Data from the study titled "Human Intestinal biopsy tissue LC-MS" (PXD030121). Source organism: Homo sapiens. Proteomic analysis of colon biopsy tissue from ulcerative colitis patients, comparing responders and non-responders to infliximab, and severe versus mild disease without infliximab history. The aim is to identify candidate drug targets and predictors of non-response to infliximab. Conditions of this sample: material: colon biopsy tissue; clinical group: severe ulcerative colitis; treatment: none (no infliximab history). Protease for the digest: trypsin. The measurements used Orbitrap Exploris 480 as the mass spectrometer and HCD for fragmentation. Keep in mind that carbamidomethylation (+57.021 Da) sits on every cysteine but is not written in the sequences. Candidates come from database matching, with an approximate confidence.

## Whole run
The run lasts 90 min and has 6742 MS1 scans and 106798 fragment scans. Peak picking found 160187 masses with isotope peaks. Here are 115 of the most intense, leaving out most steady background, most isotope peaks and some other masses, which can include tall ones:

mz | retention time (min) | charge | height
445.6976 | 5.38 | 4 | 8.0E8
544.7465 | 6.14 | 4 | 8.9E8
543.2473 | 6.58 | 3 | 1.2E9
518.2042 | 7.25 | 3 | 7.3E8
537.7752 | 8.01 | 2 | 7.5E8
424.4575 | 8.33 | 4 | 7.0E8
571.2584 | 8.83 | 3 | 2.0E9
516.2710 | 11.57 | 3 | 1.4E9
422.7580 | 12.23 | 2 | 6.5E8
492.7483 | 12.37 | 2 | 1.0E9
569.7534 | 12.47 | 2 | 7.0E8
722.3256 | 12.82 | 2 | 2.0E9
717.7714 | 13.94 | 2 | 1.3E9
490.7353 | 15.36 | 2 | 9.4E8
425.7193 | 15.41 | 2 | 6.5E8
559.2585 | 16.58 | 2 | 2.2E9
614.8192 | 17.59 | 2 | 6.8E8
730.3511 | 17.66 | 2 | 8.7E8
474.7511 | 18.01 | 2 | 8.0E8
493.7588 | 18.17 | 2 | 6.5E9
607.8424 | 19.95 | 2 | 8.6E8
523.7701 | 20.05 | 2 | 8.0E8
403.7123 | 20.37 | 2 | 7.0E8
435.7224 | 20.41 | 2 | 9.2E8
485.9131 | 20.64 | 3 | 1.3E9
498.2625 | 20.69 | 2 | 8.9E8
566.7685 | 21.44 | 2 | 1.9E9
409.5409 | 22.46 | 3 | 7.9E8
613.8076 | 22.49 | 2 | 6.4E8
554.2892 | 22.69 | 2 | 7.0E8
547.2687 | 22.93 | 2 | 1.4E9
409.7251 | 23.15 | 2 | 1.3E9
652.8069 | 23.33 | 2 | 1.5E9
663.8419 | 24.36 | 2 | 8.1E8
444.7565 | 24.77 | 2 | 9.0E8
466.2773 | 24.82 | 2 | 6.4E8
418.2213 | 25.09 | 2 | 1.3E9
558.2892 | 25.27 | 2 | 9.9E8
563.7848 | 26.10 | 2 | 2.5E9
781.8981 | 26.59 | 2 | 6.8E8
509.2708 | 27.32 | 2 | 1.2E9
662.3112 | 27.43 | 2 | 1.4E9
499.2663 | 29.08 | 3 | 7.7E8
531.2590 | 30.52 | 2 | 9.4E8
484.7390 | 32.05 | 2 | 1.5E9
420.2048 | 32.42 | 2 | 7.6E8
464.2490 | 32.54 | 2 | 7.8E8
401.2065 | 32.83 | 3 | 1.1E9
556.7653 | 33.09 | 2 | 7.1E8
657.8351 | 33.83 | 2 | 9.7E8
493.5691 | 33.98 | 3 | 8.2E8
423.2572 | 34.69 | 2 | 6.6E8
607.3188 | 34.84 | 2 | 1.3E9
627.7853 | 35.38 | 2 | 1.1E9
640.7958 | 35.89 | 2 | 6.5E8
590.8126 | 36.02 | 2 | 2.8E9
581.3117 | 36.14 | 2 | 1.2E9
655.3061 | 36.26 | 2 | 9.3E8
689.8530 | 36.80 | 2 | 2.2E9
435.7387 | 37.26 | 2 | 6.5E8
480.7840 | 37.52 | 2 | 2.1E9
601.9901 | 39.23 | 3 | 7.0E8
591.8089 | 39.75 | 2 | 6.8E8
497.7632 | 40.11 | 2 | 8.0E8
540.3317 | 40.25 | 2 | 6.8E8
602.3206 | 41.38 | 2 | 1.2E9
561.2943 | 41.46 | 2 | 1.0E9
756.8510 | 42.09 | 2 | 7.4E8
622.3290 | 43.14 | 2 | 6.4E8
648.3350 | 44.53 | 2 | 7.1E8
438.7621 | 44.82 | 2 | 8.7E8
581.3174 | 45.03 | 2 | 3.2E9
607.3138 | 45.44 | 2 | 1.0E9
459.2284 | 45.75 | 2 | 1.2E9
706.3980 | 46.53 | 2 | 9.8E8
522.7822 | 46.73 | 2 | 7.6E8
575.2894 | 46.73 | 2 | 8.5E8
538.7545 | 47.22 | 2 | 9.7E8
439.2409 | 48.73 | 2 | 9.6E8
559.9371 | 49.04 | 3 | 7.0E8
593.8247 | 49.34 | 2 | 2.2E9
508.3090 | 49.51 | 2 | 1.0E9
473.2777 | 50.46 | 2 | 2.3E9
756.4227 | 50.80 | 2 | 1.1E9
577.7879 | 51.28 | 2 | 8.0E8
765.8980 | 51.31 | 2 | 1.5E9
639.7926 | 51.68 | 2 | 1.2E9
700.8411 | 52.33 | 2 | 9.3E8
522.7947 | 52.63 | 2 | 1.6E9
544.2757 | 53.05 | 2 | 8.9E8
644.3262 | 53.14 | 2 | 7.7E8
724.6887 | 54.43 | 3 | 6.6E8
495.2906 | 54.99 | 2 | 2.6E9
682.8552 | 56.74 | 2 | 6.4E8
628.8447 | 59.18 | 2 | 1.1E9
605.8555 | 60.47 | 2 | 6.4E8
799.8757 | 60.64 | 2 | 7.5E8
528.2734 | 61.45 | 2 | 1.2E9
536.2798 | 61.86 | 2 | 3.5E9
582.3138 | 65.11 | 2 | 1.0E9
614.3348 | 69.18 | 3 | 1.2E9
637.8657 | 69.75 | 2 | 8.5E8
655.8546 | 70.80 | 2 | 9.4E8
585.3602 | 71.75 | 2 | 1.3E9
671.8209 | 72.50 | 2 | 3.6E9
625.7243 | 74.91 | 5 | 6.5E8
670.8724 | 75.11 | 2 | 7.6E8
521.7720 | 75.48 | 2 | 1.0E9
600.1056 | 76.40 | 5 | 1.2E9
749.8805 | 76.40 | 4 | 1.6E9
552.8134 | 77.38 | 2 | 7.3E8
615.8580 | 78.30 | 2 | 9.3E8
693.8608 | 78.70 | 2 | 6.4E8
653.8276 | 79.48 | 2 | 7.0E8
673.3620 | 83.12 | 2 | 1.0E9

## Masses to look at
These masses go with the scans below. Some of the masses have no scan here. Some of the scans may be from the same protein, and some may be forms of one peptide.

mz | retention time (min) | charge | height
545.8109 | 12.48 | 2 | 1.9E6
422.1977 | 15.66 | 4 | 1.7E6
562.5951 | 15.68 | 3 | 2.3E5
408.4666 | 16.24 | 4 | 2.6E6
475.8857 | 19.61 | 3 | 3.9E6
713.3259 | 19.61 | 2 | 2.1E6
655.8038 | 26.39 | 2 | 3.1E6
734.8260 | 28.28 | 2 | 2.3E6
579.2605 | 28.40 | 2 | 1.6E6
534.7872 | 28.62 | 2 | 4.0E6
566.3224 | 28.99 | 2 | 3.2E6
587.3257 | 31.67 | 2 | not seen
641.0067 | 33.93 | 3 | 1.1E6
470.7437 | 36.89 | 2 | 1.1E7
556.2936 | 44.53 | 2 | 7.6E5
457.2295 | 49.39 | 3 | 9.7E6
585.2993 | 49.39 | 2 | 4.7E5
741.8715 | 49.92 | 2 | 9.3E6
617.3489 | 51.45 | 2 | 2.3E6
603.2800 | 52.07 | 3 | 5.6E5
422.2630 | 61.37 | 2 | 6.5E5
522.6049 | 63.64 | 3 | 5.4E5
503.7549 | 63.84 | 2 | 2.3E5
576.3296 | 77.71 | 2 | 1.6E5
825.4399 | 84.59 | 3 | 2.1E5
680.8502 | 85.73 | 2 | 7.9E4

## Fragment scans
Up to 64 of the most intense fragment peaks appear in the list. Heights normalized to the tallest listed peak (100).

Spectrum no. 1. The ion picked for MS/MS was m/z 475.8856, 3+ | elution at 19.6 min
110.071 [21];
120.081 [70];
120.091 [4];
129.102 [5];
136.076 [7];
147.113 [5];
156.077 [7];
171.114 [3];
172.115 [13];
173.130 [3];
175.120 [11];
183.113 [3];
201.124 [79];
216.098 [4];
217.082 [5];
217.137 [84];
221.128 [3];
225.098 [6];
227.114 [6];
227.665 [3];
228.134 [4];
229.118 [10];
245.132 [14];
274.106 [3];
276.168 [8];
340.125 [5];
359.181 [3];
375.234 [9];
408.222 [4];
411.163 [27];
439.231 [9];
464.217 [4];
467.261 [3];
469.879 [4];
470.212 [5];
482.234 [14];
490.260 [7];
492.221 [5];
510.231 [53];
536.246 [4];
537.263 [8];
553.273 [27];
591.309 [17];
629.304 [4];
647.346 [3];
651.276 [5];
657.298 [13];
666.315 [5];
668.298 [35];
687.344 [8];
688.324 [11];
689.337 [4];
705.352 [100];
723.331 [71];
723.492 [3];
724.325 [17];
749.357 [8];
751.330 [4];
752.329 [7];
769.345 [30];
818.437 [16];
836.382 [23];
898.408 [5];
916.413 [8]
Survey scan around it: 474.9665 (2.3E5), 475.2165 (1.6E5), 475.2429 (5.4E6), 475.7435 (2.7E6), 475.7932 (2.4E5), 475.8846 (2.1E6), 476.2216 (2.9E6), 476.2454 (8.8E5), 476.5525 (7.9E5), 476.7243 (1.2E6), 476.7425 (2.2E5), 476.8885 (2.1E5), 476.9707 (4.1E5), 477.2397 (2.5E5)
Peak labels: y1 175.120 | y2 276.168 | y3 439.231 | y4 553.273 | y5 668.298 | y6 769.345 | y7 916.413 | b2 225.098 | b3 340.125 | b4 411.163 | b5 510.231 | b6 657.298 | y4-NH3 536.246 | y5-NH3 651.276 | y6-H2O 751.330 | y6-NH3 752.329 | y7-H2O 898.408 | b5-H2O 492.221 | a5 482.234 | a6 629.304 | p-H2O 3+ 469.879 | p-NH3 3+ 470.212 | int. SDA 274.106 | immonium H 110.071 | immonium F 120.081 | immonium Y 136.076
Putative peptide: HSDAVFTDNYTR 0.99
Source protein: VIP peptides (VIP, P01282)
Probably co-isolated: MINTDLSR (2+, m/z 475.24): b2 245.132 | y3 375.234 | y4 490.260 | y5 591.309 | y6 705.352 | y7 818.437

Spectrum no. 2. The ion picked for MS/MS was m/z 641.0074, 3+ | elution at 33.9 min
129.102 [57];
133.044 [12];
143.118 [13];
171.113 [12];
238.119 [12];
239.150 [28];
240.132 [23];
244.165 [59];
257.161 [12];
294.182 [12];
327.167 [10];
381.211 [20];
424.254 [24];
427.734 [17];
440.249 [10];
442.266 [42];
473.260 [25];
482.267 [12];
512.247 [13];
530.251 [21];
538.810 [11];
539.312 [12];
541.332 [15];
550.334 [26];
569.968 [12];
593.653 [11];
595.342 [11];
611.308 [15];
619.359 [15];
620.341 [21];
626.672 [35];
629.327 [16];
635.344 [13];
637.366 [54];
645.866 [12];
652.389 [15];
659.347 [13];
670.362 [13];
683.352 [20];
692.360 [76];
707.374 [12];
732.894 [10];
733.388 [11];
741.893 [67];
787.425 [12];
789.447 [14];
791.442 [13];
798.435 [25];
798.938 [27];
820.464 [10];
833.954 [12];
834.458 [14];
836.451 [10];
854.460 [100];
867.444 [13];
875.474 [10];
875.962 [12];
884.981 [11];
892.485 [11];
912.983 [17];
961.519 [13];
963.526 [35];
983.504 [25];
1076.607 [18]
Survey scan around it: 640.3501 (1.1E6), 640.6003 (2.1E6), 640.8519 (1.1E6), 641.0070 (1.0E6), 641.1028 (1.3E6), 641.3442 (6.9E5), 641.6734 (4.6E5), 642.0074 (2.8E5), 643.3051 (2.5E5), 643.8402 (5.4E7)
Peak labels: y5 652.389 | y6 789.447 | y10 2+ 595.342 | y11 2+ 645.866 | y14 2+ 875.962 | b2 171.113 | y13-NH3 2+ 787.425 | y14-NH3 2+ 867.444 | a2 143.118 | immonium C(cam) 133.044
Putative peptide: VACEK(+43.01)TVSTLHHVLQR 0.35
Source protein: Pyridoxal kinase (PDXK, O00764), if the peptide is right

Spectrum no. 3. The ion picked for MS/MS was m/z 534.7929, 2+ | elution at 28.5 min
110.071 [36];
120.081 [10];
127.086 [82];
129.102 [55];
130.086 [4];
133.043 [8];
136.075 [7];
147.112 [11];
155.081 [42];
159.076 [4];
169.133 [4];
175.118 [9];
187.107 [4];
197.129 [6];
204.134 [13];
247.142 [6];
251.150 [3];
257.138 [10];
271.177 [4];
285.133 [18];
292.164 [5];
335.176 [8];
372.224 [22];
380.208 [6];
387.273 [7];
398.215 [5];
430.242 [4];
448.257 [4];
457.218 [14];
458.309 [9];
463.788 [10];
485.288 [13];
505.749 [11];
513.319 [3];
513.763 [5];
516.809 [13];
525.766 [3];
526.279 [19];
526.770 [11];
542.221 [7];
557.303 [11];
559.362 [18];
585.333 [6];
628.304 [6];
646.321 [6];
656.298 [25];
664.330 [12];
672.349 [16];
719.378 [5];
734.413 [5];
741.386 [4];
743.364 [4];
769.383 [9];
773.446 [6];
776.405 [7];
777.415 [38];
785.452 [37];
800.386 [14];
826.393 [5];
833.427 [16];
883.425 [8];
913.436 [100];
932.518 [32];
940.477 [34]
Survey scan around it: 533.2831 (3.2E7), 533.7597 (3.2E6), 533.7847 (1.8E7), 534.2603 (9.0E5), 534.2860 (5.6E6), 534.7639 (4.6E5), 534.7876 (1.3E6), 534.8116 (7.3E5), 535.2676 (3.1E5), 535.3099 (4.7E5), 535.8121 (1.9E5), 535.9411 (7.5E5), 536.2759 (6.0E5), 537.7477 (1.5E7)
Peak labels: y1 147.112 | y2 204.134 | y3 335.176 | y4 448.257 | y6 664.330 | y7 777.415 | y8 940.477 | b2 292.164 | b6 734.413 | y1-H2O 129.102 | y1-NH3 130.086 | y2-NH3 187.107 | y6-H2O 646.321 | y7-H2O 2+ 380.208 | p-NH3 2+ 526.279 | immonium Y 136.075
Putative peptide: KYLESLMGK 0.99
Source protein: VIP peptides (VIP, P01282)

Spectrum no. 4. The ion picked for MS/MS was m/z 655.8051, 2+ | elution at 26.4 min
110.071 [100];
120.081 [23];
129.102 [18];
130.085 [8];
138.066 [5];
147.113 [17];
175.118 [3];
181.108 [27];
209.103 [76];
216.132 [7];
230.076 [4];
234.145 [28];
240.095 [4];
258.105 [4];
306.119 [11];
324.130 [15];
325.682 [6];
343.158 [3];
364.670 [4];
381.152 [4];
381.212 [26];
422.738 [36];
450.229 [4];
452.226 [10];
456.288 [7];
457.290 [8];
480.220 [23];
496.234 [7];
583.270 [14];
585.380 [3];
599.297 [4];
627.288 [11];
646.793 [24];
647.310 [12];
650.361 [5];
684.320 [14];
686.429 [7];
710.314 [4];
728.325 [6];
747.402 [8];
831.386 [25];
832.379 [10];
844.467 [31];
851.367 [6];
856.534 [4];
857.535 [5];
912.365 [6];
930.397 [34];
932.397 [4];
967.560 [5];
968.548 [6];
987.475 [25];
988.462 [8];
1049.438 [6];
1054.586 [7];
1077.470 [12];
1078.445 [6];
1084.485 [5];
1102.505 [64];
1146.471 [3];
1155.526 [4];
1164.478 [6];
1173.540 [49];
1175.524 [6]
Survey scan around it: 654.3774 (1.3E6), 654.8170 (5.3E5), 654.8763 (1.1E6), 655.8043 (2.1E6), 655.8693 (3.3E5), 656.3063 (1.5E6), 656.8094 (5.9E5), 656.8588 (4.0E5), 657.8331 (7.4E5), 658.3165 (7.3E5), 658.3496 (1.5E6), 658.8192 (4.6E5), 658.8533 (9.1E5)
Peak labels: y1 147.113 | y2 234.145 | y3 381.212 | y4 496.234 | y5 583.270 | y6 684.320 | y7 831.386 | y9 987.475 | y10 1102.505 | y11 1173.540 | b2 209.103 | b3 324.130 | b4 381.152 | b5 480.220 | b6 627.288 | b7 2+ 364.670 | b9 930.397 | b10 1077.470 | y1-H2O 129.102 | y1-NH3 130.085 | y2-H2O 216.132 | y10-H2O 1084.485 | y11-H2O 1155.526 | b3-H2O 306.119 | a2 181.108 | a5 452.226 | a6 599.297 | p-H2O 2+ 646.793 | immonium H 110.071 | immonium F 120.081
Putative peptide: HADGVFTSDFSK 0.99
Source protein: VIP peptides (VIP, P01282)

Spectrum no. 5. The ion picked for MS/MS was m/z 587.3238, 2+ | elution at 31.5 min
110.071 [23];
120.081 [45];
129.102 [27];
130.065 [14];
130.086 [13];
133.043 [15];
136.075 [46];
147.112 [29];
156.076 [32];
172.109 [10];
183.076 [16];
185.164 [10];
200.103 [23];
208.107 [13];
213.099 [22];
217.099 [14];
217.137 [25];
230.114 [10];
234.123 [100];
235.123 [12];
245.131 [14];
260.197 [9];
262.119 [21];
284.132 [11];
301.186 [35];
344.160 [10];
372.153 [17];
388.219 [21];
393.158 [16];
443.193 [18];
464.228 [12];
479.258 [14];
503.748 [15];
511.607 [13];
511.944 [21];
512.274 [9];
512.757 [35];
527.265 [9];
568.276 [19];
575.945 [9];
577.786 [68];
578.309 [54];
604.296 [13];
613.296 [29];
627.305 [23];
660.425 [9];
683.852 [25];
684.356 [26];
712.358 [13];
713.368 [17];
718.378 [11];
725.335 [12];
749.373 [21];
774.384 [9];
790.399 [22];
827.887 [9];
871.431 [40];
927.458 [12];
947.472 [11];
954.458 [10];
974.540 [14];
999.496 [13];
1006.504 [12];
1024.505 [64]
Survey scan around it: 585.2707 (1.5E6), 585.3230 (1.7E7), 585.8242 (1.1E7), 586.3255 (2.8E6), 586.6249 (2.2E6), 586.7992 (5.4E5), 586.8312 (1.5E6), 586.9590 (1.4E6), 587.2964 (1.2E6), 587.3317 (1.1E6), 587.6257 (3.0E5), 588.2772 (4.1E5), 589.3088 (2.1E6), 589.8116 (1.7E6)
Peak labels: y1 147.112 | y2 260.197 | y6 660.425 | y9 974.540 | b2 200.103 | y1-H2O 129.102 | y1-NH3 130.086 | b2-NH3 183.076 | a2 172.109
Putative peptide: QAGQETLSVLK 0.90
Source protein: Methyltransferase HEMK2 (HEMK2, Q9Y5N5)

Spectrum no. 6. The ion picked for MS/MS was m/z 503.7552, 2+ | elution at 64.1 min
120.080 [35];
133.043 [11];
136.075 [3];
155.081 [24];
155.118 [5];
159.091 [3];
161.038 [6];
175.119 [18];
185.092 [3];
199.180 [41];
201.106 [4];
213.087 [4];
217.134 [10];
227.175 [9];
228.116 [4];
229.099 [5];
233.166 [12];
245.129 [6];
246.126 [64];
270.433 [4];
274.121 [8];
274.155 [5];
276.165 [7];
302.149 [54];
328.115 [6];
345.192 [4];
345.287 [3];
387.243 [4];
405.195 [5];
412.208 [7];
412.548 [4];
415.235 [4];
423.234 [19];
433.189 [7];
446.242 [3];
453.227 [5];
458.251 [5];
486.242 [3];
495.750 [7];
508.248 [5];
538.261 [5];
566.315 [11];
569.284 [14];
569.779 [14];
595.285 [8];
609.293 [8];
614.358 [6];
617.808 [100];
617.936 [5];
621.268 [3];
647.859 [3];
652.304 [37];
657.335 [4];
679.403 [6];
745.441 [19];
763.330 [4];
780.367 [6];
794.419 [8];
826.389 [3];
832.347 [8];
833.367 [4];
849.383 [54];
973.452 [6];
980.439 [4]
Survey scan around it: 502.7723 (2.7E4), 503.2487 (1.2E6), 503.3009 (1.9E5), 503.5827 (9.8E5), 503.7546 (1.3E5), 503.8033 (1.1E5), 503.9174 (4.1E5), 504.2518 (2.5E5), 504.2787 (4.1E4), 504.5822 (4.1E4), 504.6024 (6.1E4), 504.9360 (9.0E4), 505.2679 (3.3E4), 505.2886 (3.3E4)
Peak labels: y1 175.119 | y3 453.227 | y4 566.315 | y5 679.403 | y6 794.419 | y7 2+ 446.242 | b2 213.087 | b3 328.115 | a2 185.092 | immonium F 120.080
Putative peptide: DPDILFMR 0.90
Source protein: Ras GTPase-activating protein 1 (RASA1, P20936)

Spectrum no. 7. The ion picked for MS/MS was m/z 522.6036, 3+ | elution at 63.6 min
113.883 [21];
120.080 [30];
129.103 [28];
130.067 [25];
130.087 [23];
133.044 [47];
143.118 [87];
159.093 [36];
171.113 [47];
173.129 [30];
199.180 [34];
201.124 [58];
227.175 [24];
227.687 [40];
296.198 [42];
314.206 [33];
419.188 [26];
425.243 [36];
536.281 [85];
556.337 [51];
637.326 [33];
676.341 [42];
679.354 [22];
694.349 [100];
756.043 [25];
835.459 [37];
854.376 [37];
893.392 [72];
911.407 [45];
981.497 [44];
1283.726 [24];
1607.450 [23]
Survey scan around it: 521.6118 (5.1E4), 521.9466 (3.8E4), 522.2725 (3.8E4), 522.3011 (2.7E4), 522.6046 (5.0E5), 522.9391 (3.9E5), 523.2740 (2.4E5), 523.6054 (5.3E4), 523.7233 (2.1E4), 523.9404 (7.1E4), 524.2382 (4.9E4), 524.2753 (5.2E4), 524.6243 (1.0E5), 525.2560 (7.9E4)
Peak labels: y5 536.281 | y6 637.326 | y7 694.349 | y8 854.376 | y9 911.407 | b2 201.124 | b3 314.206 | b5 556.337 | y1-H2O 129.103 | y1-NH3 130.087 | y7-H2O 676.341 | y8-NH3 2+ 419.188 | y9-H2O 893.392 | b3-H2O 296.198 | a2 173.129 | int. LL-CO 199.180 | int. LL 227.175 | immonium F 120.080 | immonium C(cam) 133.044
Putative peptide: LSLLEVGCGTGANFK 0.99
Source protein: Thiol S-methyltransferase TMT1A (TMT1A, Q9H8H3)

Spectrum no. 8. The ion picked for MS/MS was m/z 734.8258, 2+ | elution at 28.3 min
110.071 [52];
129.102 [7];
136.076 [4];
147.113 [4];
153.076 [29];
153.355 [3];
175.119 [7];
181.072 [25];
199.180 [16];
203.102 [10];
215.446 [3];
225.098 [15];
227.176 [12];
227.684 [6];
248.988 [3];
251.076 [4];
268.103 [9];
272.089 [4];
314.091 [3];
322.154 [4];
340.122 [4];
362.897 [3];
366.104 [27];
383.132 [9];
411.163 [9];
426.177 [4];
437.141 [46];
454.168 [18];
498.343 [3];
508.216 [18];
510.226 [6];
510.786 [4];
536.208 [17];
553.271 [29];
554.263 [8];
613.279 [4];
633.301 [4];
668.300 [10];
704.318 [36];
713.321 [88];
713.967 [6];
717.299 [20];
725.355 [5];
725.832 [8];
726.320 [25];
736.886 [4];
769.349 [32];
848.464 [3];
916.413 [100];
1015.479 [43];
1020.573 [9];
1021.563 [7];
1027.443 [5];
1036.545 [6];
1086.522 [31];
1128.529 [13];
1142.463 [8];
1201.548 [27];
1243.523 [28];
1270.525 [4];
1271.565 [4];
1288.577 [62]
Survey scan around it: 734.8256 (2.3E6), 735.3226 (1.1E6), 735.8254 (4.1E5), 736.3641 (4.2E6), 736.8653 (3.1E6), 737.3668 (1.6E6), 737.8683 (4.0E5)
Compared with scan 1, this peptide measures about 43.00 Da heavier. Recurring here: that scan's y1, y4, y5, y6 and y7. Shifted by that mass: scan 1's b2 to 268.103, b3 to 383.132, b4 to 454.168.
Peak labels: y1 175.119 | y4 553.271 | y5 668.300 | y6 769.349 | y7 916.413 | y8 1015.479 | y9 1086.522 | y10 1201.548 | y11 1288.577 | b1 181.072 | b2 268.103 | b3 383.132 | b4 454.168 | y11-NH3 1271.565 | a1 153.076 | p-NH3 2+ 726.320 | immonium H 110.071 | immonium Y 136.076
Putative peptide: (+43.01)-HSDAVFTDNYTR 0.90
Source protein: VIP peptides (VIP, P01282)

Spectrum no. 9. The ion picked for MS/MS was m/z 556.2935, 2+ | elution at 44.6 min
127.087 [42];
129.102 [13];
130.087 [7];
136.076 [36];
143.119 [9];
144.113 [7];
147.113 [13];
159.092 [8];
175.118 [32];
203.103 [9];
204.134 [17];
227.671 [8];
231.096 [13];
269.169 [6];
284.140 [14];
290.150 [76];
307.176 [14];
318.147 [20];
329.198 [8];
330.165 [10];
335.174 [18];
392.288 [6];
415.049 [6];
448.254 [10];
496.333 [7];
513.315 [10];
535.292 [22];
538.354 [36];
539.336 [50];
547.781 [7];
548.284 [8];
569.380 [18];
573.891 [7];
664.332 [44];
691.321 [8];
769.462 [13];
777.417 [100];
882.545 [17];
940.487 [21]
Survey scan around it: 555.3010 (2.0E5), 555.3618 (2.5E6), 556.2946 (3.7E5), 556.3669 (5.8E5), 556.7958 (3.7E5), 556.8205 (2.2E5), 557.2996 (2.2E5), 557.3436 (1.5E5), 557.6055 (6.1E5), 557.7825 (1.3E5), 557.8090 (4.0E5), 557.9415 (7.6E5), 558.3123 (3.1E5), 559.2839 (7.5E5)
Relative to scan 3, the neutral mass is about 43.00 Da heavier. Shared peaks include scan 3's y1, y2 and y8. Shifted by that mass: that scan's b2 to 335.174, b6 to 777.417.
Peak labels: y1 147.113 | y2 204.134 | y5 535.292 | y8 940.487 | b2 335.174 | b3 448.254 | b5 664.332 | b6 777.417 | y1-H2O 129.102 | y1-NH3 130.087 | b2-NH3 318.147 | a1 144.113 | a2 307.176 | p-NH3 2+ 547.781 | int. LES 330.165 | immonium Y 136.076 | p-NH3 2+ M+1 548.284
Putative peptide: K(+43.01)YLESLMGK 0.85
Source protein: VIP peptides (VIP, P01282)

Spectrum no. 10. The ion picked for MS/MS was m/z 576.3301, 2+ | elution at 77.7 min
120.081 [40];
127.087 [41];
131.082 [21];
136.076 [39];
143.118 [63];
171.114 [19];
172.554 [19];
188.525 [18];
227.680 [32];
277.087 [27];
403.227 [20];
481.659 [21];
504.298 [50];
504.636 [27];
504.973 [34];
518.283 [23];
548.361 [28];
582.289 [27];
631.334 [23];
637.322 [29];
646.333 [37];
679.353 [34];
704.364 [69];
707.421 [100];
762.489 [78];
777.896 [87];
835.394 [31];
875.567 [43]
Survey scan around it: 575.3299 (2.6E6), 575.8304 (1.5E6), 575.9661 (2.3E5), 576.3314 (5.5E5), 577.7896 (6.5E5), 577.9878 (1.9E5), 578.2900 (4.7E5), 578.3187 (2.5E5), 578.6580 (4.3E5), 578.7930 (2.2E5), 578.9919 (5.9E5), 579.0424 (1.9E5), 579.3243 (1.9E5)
Peak labels: y4 548.361 | y6 762.489 | y7 875.567 | b2 277.087 | immonium F 120.081
Putative peptide: M(+15.99)ELTIFILR 0.90
Source protein: Thiol S-methyltransferase TMT1A (TMT1A, Q9H8H3)

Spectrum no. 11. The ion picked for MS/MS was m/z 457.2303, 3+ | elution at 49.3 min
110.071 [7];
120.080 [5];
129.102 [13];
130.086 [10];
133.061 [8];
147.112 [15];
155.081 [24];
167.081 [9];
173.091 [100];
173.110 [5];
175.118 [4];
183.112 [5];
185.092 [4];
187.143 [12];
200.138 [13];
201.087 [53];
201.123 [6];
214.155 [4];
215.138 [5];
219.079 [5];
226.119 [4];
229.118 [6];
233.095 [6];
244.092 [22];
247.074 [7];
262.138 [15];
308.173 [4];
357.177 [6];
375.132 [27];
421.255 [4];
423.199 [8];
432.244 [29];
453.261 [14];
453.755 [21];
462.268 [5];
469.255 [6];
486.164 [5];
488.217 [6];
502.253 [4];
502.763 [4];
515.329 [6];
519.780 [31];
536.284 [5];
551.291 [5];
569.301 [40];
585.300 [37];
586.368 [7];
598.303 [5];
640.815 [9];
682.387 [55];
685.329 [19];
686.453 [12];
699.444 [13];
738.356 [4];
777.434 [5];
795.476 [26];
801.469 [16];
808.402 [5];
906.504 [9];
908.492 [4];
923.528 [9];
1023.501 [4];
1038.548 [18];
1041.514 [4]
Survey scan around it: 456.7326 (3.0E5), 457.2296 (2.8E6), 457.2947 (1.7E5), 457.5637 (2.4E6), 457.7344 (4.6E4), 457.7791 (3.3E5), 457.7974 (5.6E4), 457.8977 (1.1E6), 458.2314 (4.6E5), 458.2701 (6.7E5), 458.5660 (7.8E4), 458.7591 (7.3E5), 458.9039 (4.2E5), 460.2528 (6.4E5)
Peak labels: y1 147.112 | y2 262.138 | y4 432.244 | y5 569.301 | y6 682.387 | y7 795.476 | y8 923.528 | y8 2+ 462.268 | y9 1038.548 | y9 2+ 519.780 | y10 2+ 585.300 | b2 201.087 | y1-H2O 129.102 | y1-NH3 130.086 | y5-H2O 551.291 | y8-NH3 906.504 | y8-H2O 2+ 453.261 | y8-NH3 2+ 453.755 | y11-H2O 2+ 640.815 | a2 173.091 | int. LD-CO 201.123 | int. MD-CO 219.079 | int. LD 229.118 | int. DQ 244.092 | int. MD 247.074 | int. LHG 308.173 | int. DQI 357.177 | int. MDQ 375.132 | int. ILHG 421.255 | int. HGLD 423.199 | int. MDQI 488.217 | immonium H 110.071
Putative peptide: AEMDQILHGLDK 0.99
Source protein: Argininosuccinate lyase (ASL, P04424)

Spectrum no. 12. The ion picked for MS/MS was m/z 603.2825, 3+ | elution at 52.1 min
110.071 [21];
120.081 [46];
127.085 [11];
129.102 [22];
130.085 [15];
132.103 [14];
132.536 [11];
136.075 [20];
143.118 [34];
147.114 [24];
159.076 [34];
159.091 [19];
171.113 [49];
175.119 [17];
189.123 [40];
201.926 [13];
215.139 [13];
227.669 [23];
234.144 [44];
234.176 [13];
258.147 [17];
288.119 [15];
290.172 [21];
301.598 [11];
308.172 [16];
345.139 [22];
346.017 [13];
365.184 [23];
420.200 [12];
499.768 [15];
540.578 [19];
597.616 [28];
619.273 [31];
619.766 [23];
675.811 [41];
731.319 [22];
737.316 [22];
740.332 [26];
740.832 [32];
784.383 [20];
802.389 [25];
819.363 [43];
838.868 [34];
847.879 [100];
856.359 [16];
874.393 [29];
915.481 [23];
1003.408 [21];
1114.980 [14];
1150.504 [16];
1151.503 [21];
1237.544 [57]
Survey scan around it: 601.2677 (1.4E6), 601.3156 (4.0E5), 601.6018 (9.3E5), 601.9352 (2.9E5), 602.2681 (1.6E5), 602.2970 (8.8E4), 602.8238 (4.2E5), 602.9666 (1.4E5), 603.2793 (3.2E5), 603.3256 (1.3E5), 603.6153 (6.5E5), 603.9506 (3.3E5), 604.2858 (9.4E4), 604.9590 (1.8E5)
Peak labels: y1 147.114 | y2 234.144 | y3 365.184 | y6 737.316 | y7 874.393 | y9 1150.504 | y10 1237.544 | y10 2+ 619.273 | y11 2+ 675.811 | y12 2+ 740.332 | y14 2+ 819.363 | y15 2+ 847.879 | b2 171.113 | b3 258.147 | y1-H2O 129.102 | y1-NH3 130.085 | y12-H2O 2+ 731.319 | y15-H2O 2+ 838.868 | a2 143.118 | p-NH3 3+ 597.616 | int. SA 159.076 | int. SAE 288.119 | int. GSAE 345.139 | immonium H 110.071 | immonium F 120.081 | immonium W 159.091 | y12 2+ M+1 740.832 | y9 M+1 1151.503
Putative peptide: IGSAELSFEHDAWMSK 0.99
Source protein: Trafficking protein particle complex subunit 11 (TRAPPC11, Q7Z392)

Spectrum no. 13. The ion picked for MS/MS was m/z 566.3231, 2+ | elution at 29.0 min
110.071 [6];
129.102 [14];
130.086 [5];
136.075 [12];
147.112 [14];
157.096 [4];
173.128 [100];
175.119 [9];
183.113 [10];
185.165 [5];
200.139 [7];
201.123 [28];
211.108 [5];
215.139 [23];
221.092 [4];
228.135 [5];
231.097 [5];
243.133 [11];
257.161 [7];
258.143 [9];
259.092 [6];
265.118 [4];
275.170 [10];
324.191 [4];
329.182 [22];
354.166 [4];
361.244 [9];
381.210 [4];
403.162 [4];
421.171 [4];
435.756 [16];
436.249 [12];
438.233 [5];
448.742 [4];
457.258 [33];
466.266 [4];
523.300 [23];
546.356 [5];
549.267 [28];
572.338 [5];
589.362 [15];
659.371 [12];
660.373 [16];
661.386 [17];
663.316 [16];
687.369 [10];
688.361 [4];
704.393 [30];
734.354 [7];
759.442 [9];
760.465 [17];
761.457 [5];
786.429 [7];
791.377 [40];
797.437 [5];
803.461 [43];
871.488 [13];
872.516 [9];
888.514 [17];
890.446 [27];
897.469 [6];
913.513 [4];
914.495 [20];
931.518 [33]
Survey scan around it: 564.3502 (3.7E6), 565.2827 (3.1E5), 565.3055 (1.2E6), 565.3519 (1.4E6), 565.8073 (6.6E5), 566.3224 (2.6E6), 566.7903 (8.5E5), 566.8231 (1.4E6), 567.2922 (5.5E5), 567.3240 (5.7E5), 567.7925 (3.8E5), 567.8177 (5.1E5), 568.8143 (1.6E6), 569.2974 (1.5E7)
Peak labels: y1 147.112 | y3 361.244 | y5 589.362 | y6 704.393 | y7 803.461 | y8 931.518 | y8 2+ 466.266 | b2 201.123 | b3 329.182 | y1-H2O 129.102 | y1-NH3 130.086 | y5-NH3 572.338 | y6-NH3 687.369 | y7-NH3 786.429 | y8-H2O 913.513 | y8-NH3 914.495 | y8-H2O 2+ 457.258 | b2-H2O 183.113 | a2 173.128 | int. QV-CO 200.139 | int. TI 215.139 | int. QV 228.135
Putative peptide: SIQVDGK(+43.01)TIK 0.90
Source protein: Ras-related protein Rab-11B (RAB11B, Q15907) (or a close relative)

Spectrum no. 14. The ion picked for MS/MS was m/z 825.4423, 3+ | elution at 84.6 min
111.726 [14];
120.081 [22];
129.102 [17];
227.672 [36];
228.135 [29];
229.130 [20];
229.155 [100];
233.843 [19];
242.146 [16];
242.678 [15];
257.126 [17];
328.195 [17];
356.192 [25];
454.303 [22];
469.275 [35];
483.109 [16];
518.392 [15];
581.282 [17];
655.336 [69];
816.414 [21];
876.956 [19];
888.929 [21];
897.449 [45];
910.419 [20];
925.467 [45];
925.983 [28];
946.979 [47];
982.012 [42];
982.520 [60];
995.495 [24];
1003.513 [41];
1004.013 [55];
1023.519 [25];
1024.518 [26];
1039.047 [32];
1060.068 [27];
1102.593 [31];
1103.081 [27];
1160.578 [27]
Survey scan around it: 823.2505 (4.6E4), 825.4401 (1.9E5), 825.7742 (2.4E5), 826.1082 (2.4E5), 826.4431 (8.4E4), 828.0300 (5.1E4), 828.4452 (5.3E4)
Peak labels: y7 910.419 | y8 1023.519 | y9 1160.578 | y14 2+ 897.449 | y15 2+ 946.979 | y16 2+ 1003.513 | y17 2+ 1060.068 | b3 228.135 | b5 356.192 | b6 469.275 | y14-NH3 2+ 888.929 | y16 2+ M+1 1004.013 | y8 M+1 1024.518
Putative peptide: GAVGALLVYDIAK(+43.01)HLTYENVER 0.30
Source protein: Ras-related protein Rab-11B (RAB11B, Q15907) (or a close relative), if the peptide is right

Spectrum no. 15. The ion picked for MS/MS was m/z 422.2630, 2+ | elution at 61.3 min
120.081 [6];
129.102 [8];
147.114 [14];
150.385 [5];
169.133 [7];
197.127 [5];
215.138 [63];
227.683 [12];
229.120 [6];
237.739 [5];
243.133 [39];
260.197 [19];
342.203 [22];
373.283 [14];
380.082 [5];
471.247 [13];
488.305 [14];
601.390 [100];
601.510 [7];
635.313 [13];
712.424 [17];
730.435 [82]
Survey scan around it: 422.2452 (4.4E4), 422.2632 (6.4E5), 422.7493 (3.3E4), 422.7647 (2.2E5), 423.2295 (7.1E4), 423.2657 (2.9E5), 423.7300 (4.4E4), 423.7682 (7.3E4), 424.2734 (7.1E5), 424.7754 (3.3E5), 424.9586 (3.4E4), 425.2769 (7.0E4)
Peak labels: y1 147.114 | y2 260.197 | y3 373.283 | y4 488.305 | y5 601.390 | y6 730.435 | b2 243.133 | b4 471.247 | y1-H2O 129.102 | y6-H2O 712.424 | a2 215.138 | int. ID 229.120 | int. IDL 342.203
Putative peptide: LEIDLLK 0.99
Source protein: Coagulation factor V (F5, P12259) (or a close relative)

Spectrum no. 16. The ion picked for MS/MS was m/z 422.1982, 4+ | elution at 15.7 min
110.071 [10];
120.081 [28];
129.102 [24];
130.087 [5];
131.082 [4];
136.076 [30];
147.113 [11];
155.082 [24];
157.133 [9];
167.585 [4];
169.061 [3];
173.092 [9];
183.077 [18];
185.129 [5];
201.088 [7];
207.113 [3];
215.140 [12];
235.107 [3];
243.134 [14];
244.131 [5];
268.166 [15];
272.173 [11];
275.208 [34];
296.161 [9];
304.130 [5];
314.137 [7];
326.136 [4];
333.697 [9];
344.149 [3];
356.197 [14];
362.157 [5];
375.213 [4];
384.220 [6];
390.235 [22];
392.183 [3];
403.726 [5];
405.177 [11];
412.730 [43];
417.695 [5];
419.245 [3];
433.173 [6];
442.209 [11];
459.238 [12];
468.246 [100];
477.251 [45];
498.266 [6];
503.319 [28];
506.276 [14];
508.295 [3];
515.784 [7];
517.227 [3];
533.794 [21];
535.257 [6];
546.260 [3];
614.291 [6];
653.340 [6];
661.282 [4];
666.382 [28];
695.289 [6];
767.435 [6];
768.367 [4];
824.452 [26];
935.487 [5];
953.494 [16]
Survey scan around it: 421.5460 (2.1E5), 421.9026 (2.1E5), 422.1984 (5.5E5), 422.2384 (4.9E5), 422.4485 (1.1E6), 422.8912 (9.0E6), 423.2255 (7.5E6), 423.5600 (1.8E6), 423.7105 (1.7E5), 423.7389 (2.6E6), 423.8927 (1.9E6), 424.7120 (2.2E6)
Peak labels: y2 272.173 | y3 419.245 | y4 506.276 | y5 653.340 | y6 768.367 | y10 2+ 614.291 | y11 3+ 442.209 | b3 362.157 | b6 661.282 | b9 2+ 517.227 | b3-H2O 344.149 | p-H2O 4+ 417.695 | immonium H 110.071 | immonium F 120.081
Putative peptide: HSHPSDEKDFSFPR 0.90
Source protein: Anion exchange protein 2 (SLC4A2, P04920)

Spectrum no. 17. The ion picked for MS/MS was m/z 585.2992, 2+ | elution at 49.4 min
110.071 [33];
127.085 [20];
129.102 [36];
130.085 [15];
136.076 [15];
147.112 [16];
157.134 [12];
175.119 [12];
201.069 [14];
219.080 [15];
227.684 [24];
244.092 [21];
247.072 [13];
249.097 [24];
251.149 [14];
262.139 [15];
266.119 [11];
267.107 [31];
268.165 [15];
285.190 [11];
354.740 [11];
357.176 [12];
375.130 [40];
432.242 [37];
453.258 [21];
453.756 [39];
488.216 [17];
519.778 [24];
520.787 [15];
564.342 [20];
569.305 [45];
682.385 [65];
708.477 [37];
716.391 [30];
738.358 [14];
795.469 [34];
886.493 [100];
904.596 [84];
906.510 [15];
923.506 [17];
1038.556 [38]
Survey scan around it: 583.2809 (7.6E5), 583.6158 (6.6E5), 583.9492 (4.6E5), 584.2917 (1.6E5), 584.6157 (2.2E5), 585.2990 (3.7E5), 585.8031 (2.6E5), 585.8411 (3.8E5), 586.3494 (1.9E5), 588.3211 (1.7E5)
Relative to scan 11, the neutral mass is about 200.09 Da lighter. The two peak together, so the shorter may have broken off the longer in the ion source. The peaks in common include scan 11's y1, y2, y4, y5, y6, y7, y9 and y9 2+.
Peak labels: y1 147.112 | y2 262.139 | y4 432.242 | y5 569.305 | y6 682.385 | y7 795.469 | y9 1038.556 | y9 2+ 519.778 | b2 247.072 | b3 375.130 | b4 488.216 | b6 738.358 | y1-H2O 129.102 | y1-NH3 130.085 | y8-NH3 906.510 | y8-H2O 2+ 453.258 | y8-NH3 2+ 453.756 | a2 219.080 | int. DQ 244.092 | int. LH 251.149 | int. DQI 357.176 | immonium H 110.071
Putative peptide: MDQILHGLDK 0.99
Source protein: Argininosuccinate lyase (ASL, P04424)

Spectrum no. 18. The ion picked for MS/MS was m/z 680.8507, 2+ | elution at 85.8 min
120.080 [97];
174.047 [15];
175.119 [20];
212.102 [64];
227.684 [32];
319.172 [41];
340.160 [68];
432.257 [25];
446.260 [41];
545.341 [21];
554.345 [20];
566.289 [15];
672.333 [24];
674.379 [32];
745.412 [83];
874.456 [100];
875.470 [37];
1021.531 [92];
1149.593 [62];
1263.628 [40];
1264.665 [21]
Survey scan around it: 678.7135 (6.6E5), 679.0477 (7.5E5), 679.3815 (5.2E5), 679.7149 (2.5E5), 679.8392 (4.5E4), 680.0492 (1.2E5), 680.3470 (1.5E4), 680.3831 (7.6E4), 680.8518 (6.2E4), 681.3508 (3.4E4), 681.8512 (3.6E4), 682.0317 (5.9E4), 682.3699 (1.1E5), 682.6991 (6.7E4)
Peak labels: y1 175.119 | y3 319.172 | y4 432.257 | y5 545.341 | y6 674.379 | y7 745.412 | y8 874.456 | y9 1021.531 | y10 1149.593 | y11 1263.628 | b2 212.102 | b3 340.160 | y10-H2O 2+ 566.289 | p-NH3 2+ 672.333 | immonium F 120.080
Putative peptide: PNQFEAELLSGR 0.99
Source protein: Pyridoxal kinase (PDXK, O00764)

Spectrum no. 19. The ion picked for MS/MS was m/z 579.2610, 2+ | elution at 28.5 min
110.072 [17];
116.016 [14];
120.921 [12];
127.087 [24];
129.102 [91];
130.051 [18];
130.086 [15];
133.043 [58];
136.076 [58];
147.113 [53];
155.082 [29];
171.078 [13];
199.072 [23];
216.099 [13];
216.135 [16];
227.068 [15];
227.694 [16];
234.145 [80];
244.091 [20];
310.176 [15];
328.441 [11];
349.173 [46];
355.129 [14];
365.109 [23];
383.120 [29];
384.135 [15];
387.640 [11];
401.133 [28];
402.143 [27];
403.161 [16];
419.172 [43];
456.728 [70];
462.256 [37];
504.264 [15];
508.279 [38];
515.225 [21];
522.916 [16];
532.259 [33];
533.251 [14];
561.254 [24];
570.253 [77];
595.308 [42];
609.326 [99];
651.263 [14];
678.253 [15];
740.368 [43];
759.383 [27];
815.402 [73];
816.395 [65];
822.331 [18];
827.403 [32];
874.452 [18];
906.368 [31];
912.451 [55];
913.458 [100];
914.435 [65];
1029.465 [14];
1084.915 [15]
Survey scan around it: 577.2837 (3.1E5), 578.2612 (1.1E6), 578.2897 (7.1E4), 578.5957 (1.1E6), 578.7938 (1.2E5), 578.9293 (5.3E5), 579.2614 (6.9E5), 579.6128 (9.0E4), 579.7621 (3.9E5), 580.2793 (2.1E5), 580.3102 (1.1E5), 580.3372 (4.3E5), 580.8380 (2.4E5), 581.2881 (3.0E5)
Peak labels: y1 147.113 | y2 234.145 | y3 349.173 | y4 462.256 | y5 609.326 | y6 740.368 | y7 827.403 | y8 914.435 | y9 1029.465 | y9 2+ 515.225 | b2 244.091 | y1-H2O 129.102 | y1-NH3 130.086 | y2-H2O 216.135 | b2-NH3 227.068 | b4-NH3 401.133 | b6-H2O 678.253 | b8-H2O 906.368 | a2 216.099 | p-H2O 2+ 570.253
Putative peptide: QDSSMFLDSK 0.99
Source protein: Arf-GAP with coiled-coil, ANK repeat and PH domain-containing protein 2 (ACAP2, Q15057)

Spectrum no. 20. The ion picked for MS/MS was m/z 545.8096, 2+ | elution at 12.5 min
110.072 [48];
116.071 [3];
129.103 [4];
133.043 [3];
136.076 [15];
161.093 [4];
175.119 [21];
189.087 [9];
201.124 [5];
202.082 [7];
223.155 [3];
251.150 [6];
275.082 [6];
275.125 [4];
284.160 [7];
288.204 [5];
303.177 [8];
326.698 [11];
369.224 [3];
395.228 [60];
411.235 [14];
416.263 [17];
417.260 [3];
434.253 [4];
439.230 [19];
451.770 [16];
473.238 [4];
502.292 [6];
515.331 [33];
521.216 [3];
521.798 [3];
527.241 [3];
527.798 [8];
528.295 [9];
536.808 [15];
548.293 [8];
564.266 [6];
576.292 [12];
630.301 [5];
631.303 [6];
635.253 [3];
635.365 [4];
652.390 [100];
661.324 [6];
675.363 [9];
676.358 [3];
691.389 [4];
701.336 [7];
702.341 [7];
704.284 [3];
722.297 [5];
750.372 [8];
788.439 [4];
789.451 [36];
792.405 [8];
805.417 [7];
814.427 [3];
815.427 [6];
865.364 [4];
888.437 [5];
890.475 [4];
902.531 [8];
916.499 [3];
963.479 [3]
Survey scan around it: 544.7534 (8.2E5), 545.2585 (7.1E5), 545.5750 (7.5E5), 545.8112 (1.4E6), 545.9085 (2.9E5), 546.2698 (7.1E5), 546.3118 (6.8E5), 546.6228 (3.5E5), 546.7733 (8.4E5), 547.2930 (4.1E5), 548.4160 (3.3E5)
Peak labels: y1 175.119 | y2 303.177 | y3 416.263 | y4 515.331 | y5 652.390 | y5 2+ 326.698 | y6 789.451 | y6 2+ 395.228 | y7 902.531 | y7 2+ 451.770 | y8 2+ 502.292 | b2 189.087 | b4 439.230 | b5 576.292 | b6 675.363 | b7 788.439 | b8 916.499 | y5-NH3 635.365 | b3-H2O 284.160 | a2 161.093 | a4 411.235 | a5 548.293 | p-H2O 2+ 536.808 | int. LH-CO 223.155 | int. LH 251.150 | int. HH 275.125 | immonium H 110.072
Putative peptide: STLHHVLQR 0.99
Source protein: Pyridoxal kinase (PDXK, O00764)

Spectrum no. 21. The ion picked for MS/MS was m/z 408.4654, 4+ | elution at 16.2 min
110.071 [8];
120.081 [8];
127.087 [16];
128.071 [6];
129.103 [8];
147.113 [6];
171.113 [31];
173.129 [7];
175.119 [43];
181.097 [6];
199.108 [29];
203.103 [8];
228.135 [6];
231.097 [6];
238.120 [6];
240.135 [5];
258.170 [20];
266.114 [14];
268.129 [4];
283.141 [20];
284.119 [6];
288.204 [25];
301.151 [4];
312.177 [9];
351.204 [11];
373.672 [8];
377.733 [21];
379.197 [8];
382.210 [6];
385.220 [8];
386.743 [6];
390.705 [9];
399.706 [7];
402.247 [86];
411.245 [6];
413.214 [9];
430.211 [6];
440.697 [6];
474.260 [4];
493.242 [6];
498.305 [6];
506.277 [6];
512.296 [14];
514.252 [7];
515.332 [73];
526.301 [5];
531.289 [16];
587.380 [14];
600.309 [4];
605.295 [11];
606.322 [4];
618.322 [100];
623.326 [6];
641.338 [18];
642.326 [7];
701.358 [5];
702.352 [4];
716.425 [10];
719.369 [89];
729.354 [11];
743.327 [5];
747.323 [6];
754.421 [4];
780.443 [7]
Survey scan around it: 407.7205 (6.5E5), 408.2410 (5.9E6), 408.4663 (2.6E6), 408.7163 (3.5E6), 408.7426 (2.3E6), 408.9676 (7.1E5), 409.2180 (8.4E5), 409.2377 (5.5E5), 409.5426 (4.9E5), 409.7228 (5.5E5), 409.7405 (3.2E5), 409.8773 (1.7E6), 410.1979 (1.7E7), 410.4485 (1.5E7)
Peak labels: y1 175.119 | y2 312.177 | y3 411.245 | y4 512.296 | y5 641.338 | y6 754.421 | y5-H2O 623.326 | b8-NH3 747.323 | b8-H2O 2+ 373.672 | b9-H2O 2+ 430.211 | immonium H 110.071
Putative peptide: QGQGHGAQLLETVHR 0.90; EKEEVIRESENIR 0.05
More than one sequence is compatible with the scan.
Source protein: Histone acetyltransferase type B catalytic subunit (HAT1, O14929)

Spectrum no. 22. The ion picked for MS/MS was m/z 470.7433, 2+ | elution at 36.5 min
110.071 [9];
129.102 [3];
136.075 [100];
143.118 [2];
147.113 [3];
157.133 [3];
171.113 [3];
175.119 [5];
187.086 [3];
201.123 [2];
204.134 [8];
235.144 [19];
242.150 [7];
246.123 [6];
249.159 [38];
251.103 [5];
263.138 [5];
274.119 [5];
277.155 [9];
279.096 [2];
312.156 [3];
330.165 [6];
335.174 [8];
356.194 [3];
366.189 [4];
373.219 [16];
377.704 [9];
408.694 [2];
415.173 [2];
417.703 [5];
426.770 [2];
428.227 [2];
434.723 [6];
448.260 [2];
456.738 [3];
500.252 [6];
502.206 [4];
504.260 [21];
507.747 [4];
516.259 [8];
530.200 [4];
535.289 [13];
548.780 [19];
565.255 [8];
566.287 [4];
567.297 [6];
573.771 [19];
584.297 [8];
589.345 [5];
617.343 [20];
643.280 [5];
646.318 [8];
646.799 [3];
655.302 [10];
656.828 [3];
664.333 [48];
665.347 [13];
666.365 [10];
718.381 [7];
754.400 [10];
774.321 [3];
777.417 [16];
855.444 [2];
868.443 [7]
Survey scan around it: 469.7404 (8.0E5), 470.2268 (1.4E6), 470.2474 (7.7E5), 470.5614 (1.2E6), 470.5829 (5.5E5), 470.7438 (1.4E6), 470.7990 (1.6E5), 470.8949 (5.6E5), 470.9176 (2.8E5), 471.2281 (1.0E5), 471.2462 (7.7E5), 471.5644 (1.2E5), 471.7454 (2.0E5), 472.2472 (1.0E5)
Compared with scan 3, the neutral mass is about 128.10 Da lighter. Shared peaks include that scan's y1, y2, y3, y4, y6 and y7.
Peak labels: y1 147.113 | y2 204.134 | y3 335.174 | y4 448.260 | y5 535.289 | y6 664.333 | y7 777.417 | b2 277.155 | y1-H2O 129.102 | y6-H2O 646.318 | a2 249.159 | int. SL 201.123 | int. LES-H2O 312.156 | int. LES 330.165 | immonium Y 136.075
Putative peptide: YLESLMGK 0.99
Source protein: VIP peptides (VIP, P01282)

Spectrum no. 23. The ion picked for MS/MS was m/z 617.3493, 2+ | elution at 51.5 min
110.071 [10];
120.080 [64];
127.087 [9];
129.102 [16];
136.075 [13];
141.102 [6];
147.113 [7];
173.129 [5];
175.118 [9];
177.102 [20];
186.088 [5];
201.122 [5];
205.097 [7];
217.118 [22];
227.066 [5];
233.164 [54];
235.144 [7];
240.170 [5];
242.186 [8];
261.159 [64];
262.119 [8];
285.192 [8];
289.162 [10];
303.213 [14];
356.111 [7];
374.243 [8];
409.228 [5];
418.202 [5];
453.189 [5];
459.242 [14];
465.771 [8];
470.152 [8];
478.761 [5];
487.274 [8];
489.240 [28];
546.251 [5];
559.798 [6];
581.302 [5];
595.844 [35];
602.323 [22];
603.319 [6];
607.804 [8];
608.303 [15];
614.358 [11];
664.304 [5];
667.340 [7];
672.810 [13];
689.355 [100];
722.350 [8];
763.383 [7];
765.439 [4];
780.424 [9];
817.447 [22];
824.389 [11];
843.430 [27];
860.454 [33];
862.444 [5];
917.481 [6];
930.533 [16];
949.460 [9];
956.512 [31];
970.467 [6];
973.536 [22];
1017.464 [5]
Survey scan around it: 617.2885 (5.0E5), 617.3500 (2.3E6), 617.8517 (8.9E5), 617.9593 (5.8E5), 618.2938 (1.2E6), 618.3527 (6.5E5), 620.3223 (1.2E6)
Peak labels: y1 175.118 | y2 289.162 | y3 418.202 | y4 489.240 | y5 602.323 | y6 689.355 | y7 860.454 | y8 973.536 | y8 2+ 487.274 | b2 261.159 | b3 374.243 | y7-NH3 843.430 | y8-NH3 956.512 | y8-NH3 2+ 478.761 | b5-H2O 614.358 | a2 233.164 | int. SI-CO 173.129 | int. SI 201.122 | int. IK(+43.01) 285.192 | immonium F 120.080
Putative peptide: FLIK(+43.01)SIAENR 0.90
Source protein: Thiol S-methyltransferase TMT1A (TMT1A, Q9H8H3)

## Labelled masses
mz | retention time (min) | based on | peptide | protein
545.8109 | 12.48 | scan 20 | STLHHVLQR | PDXK
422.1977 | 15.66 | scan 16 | HSHPSDEKDFSFPR | SLC4A2
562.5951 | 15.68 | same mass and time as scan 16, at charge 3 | HSHPSDEKDFSFPR | SLC4A2
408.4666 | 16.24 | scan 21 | QGQGHGAQLLETVHR | HAT1
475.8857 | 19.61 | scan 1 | HSDAVFTDNYTR | VIP
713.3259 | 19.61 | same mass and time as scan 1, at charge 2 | HSDAVFTDNYTR | VIP
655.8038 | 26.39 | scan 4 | HADGVFTSDFSK | VIP
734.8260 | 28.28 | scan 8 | (+43.01)-HSDAVFTDNYTR | VIP
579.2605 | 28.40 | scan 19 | QDSSMFLDSK | ACAP2
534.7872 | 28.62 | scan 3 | KYLESLMGK | VIP
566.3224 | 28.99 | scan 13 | SIQVDGK(+43.01)TIK | RAB11B (or a close relative)
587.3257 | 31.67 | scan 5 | QAGQETLSVLK | HEMK2
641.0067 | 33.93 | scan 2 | VACEK(+43.01)TVSTLHHVLQR (only a guess) | PDXK, if the peptide is right
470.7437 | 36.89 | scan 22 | YLESLMGK | VIP
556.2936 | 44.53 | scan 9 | K(+43.01)YLESLMGK | VIP
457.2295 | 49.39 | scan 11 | AEMDQILHGLDK | ASL
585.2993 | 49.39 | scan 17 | MDQILHGLDK | ASL
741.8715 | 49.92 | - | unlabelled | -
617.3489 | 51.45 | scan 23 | FLIK(+43.01)SIAENR | TMT1A
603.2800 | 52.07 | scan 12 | IGSAELSFEHDAWMSK | TRAPPC11
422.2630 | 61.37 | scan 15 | LEIDLLK | F5 (or a close relative)
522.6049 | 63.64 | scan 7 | LSLLEVGCGTGANFK | TMT1A
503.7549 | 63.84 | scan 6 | DPDILFMR | RASA1
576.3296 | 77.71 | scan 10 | M(+15.99)ELTIFILR | TMT1A
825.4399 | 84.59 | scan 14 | GAVGALLVYDIAK(+43.01)HLTYENVER (only a guess) | RAB11B (or a close relative), if the peptide is right
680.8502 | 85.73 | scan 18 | PNQFEAELLSGR | PDXK

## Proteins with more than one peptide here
- Scans 1, 3, 4, 8, 9 and 22: 4 peptides of VIP peptides (VIP, P01282). These scans cover residues 81-92, 101-109 and 125-136 of its 170 residues.
- Scans 7, 10 and 23: 3 peptides of Thiol S-methyltransferase TMT1A (TMT1A, Q9H8H3). These scans cover residues 1-9, 72-86 and 106-115 of its 244 residues.
- Scans 11 and 17: 2 peptides of Argininosuccinate lyase (ASL, P04424). These scans cover residues 58-69 of its 464 residues.
- Scans 18 and 20: 2 peptides of Pyridoxal kinase (PDXK, O00764). These scans cover residues 149-160 and 261-269 of its 312 residues. Scan 2 may belong here too.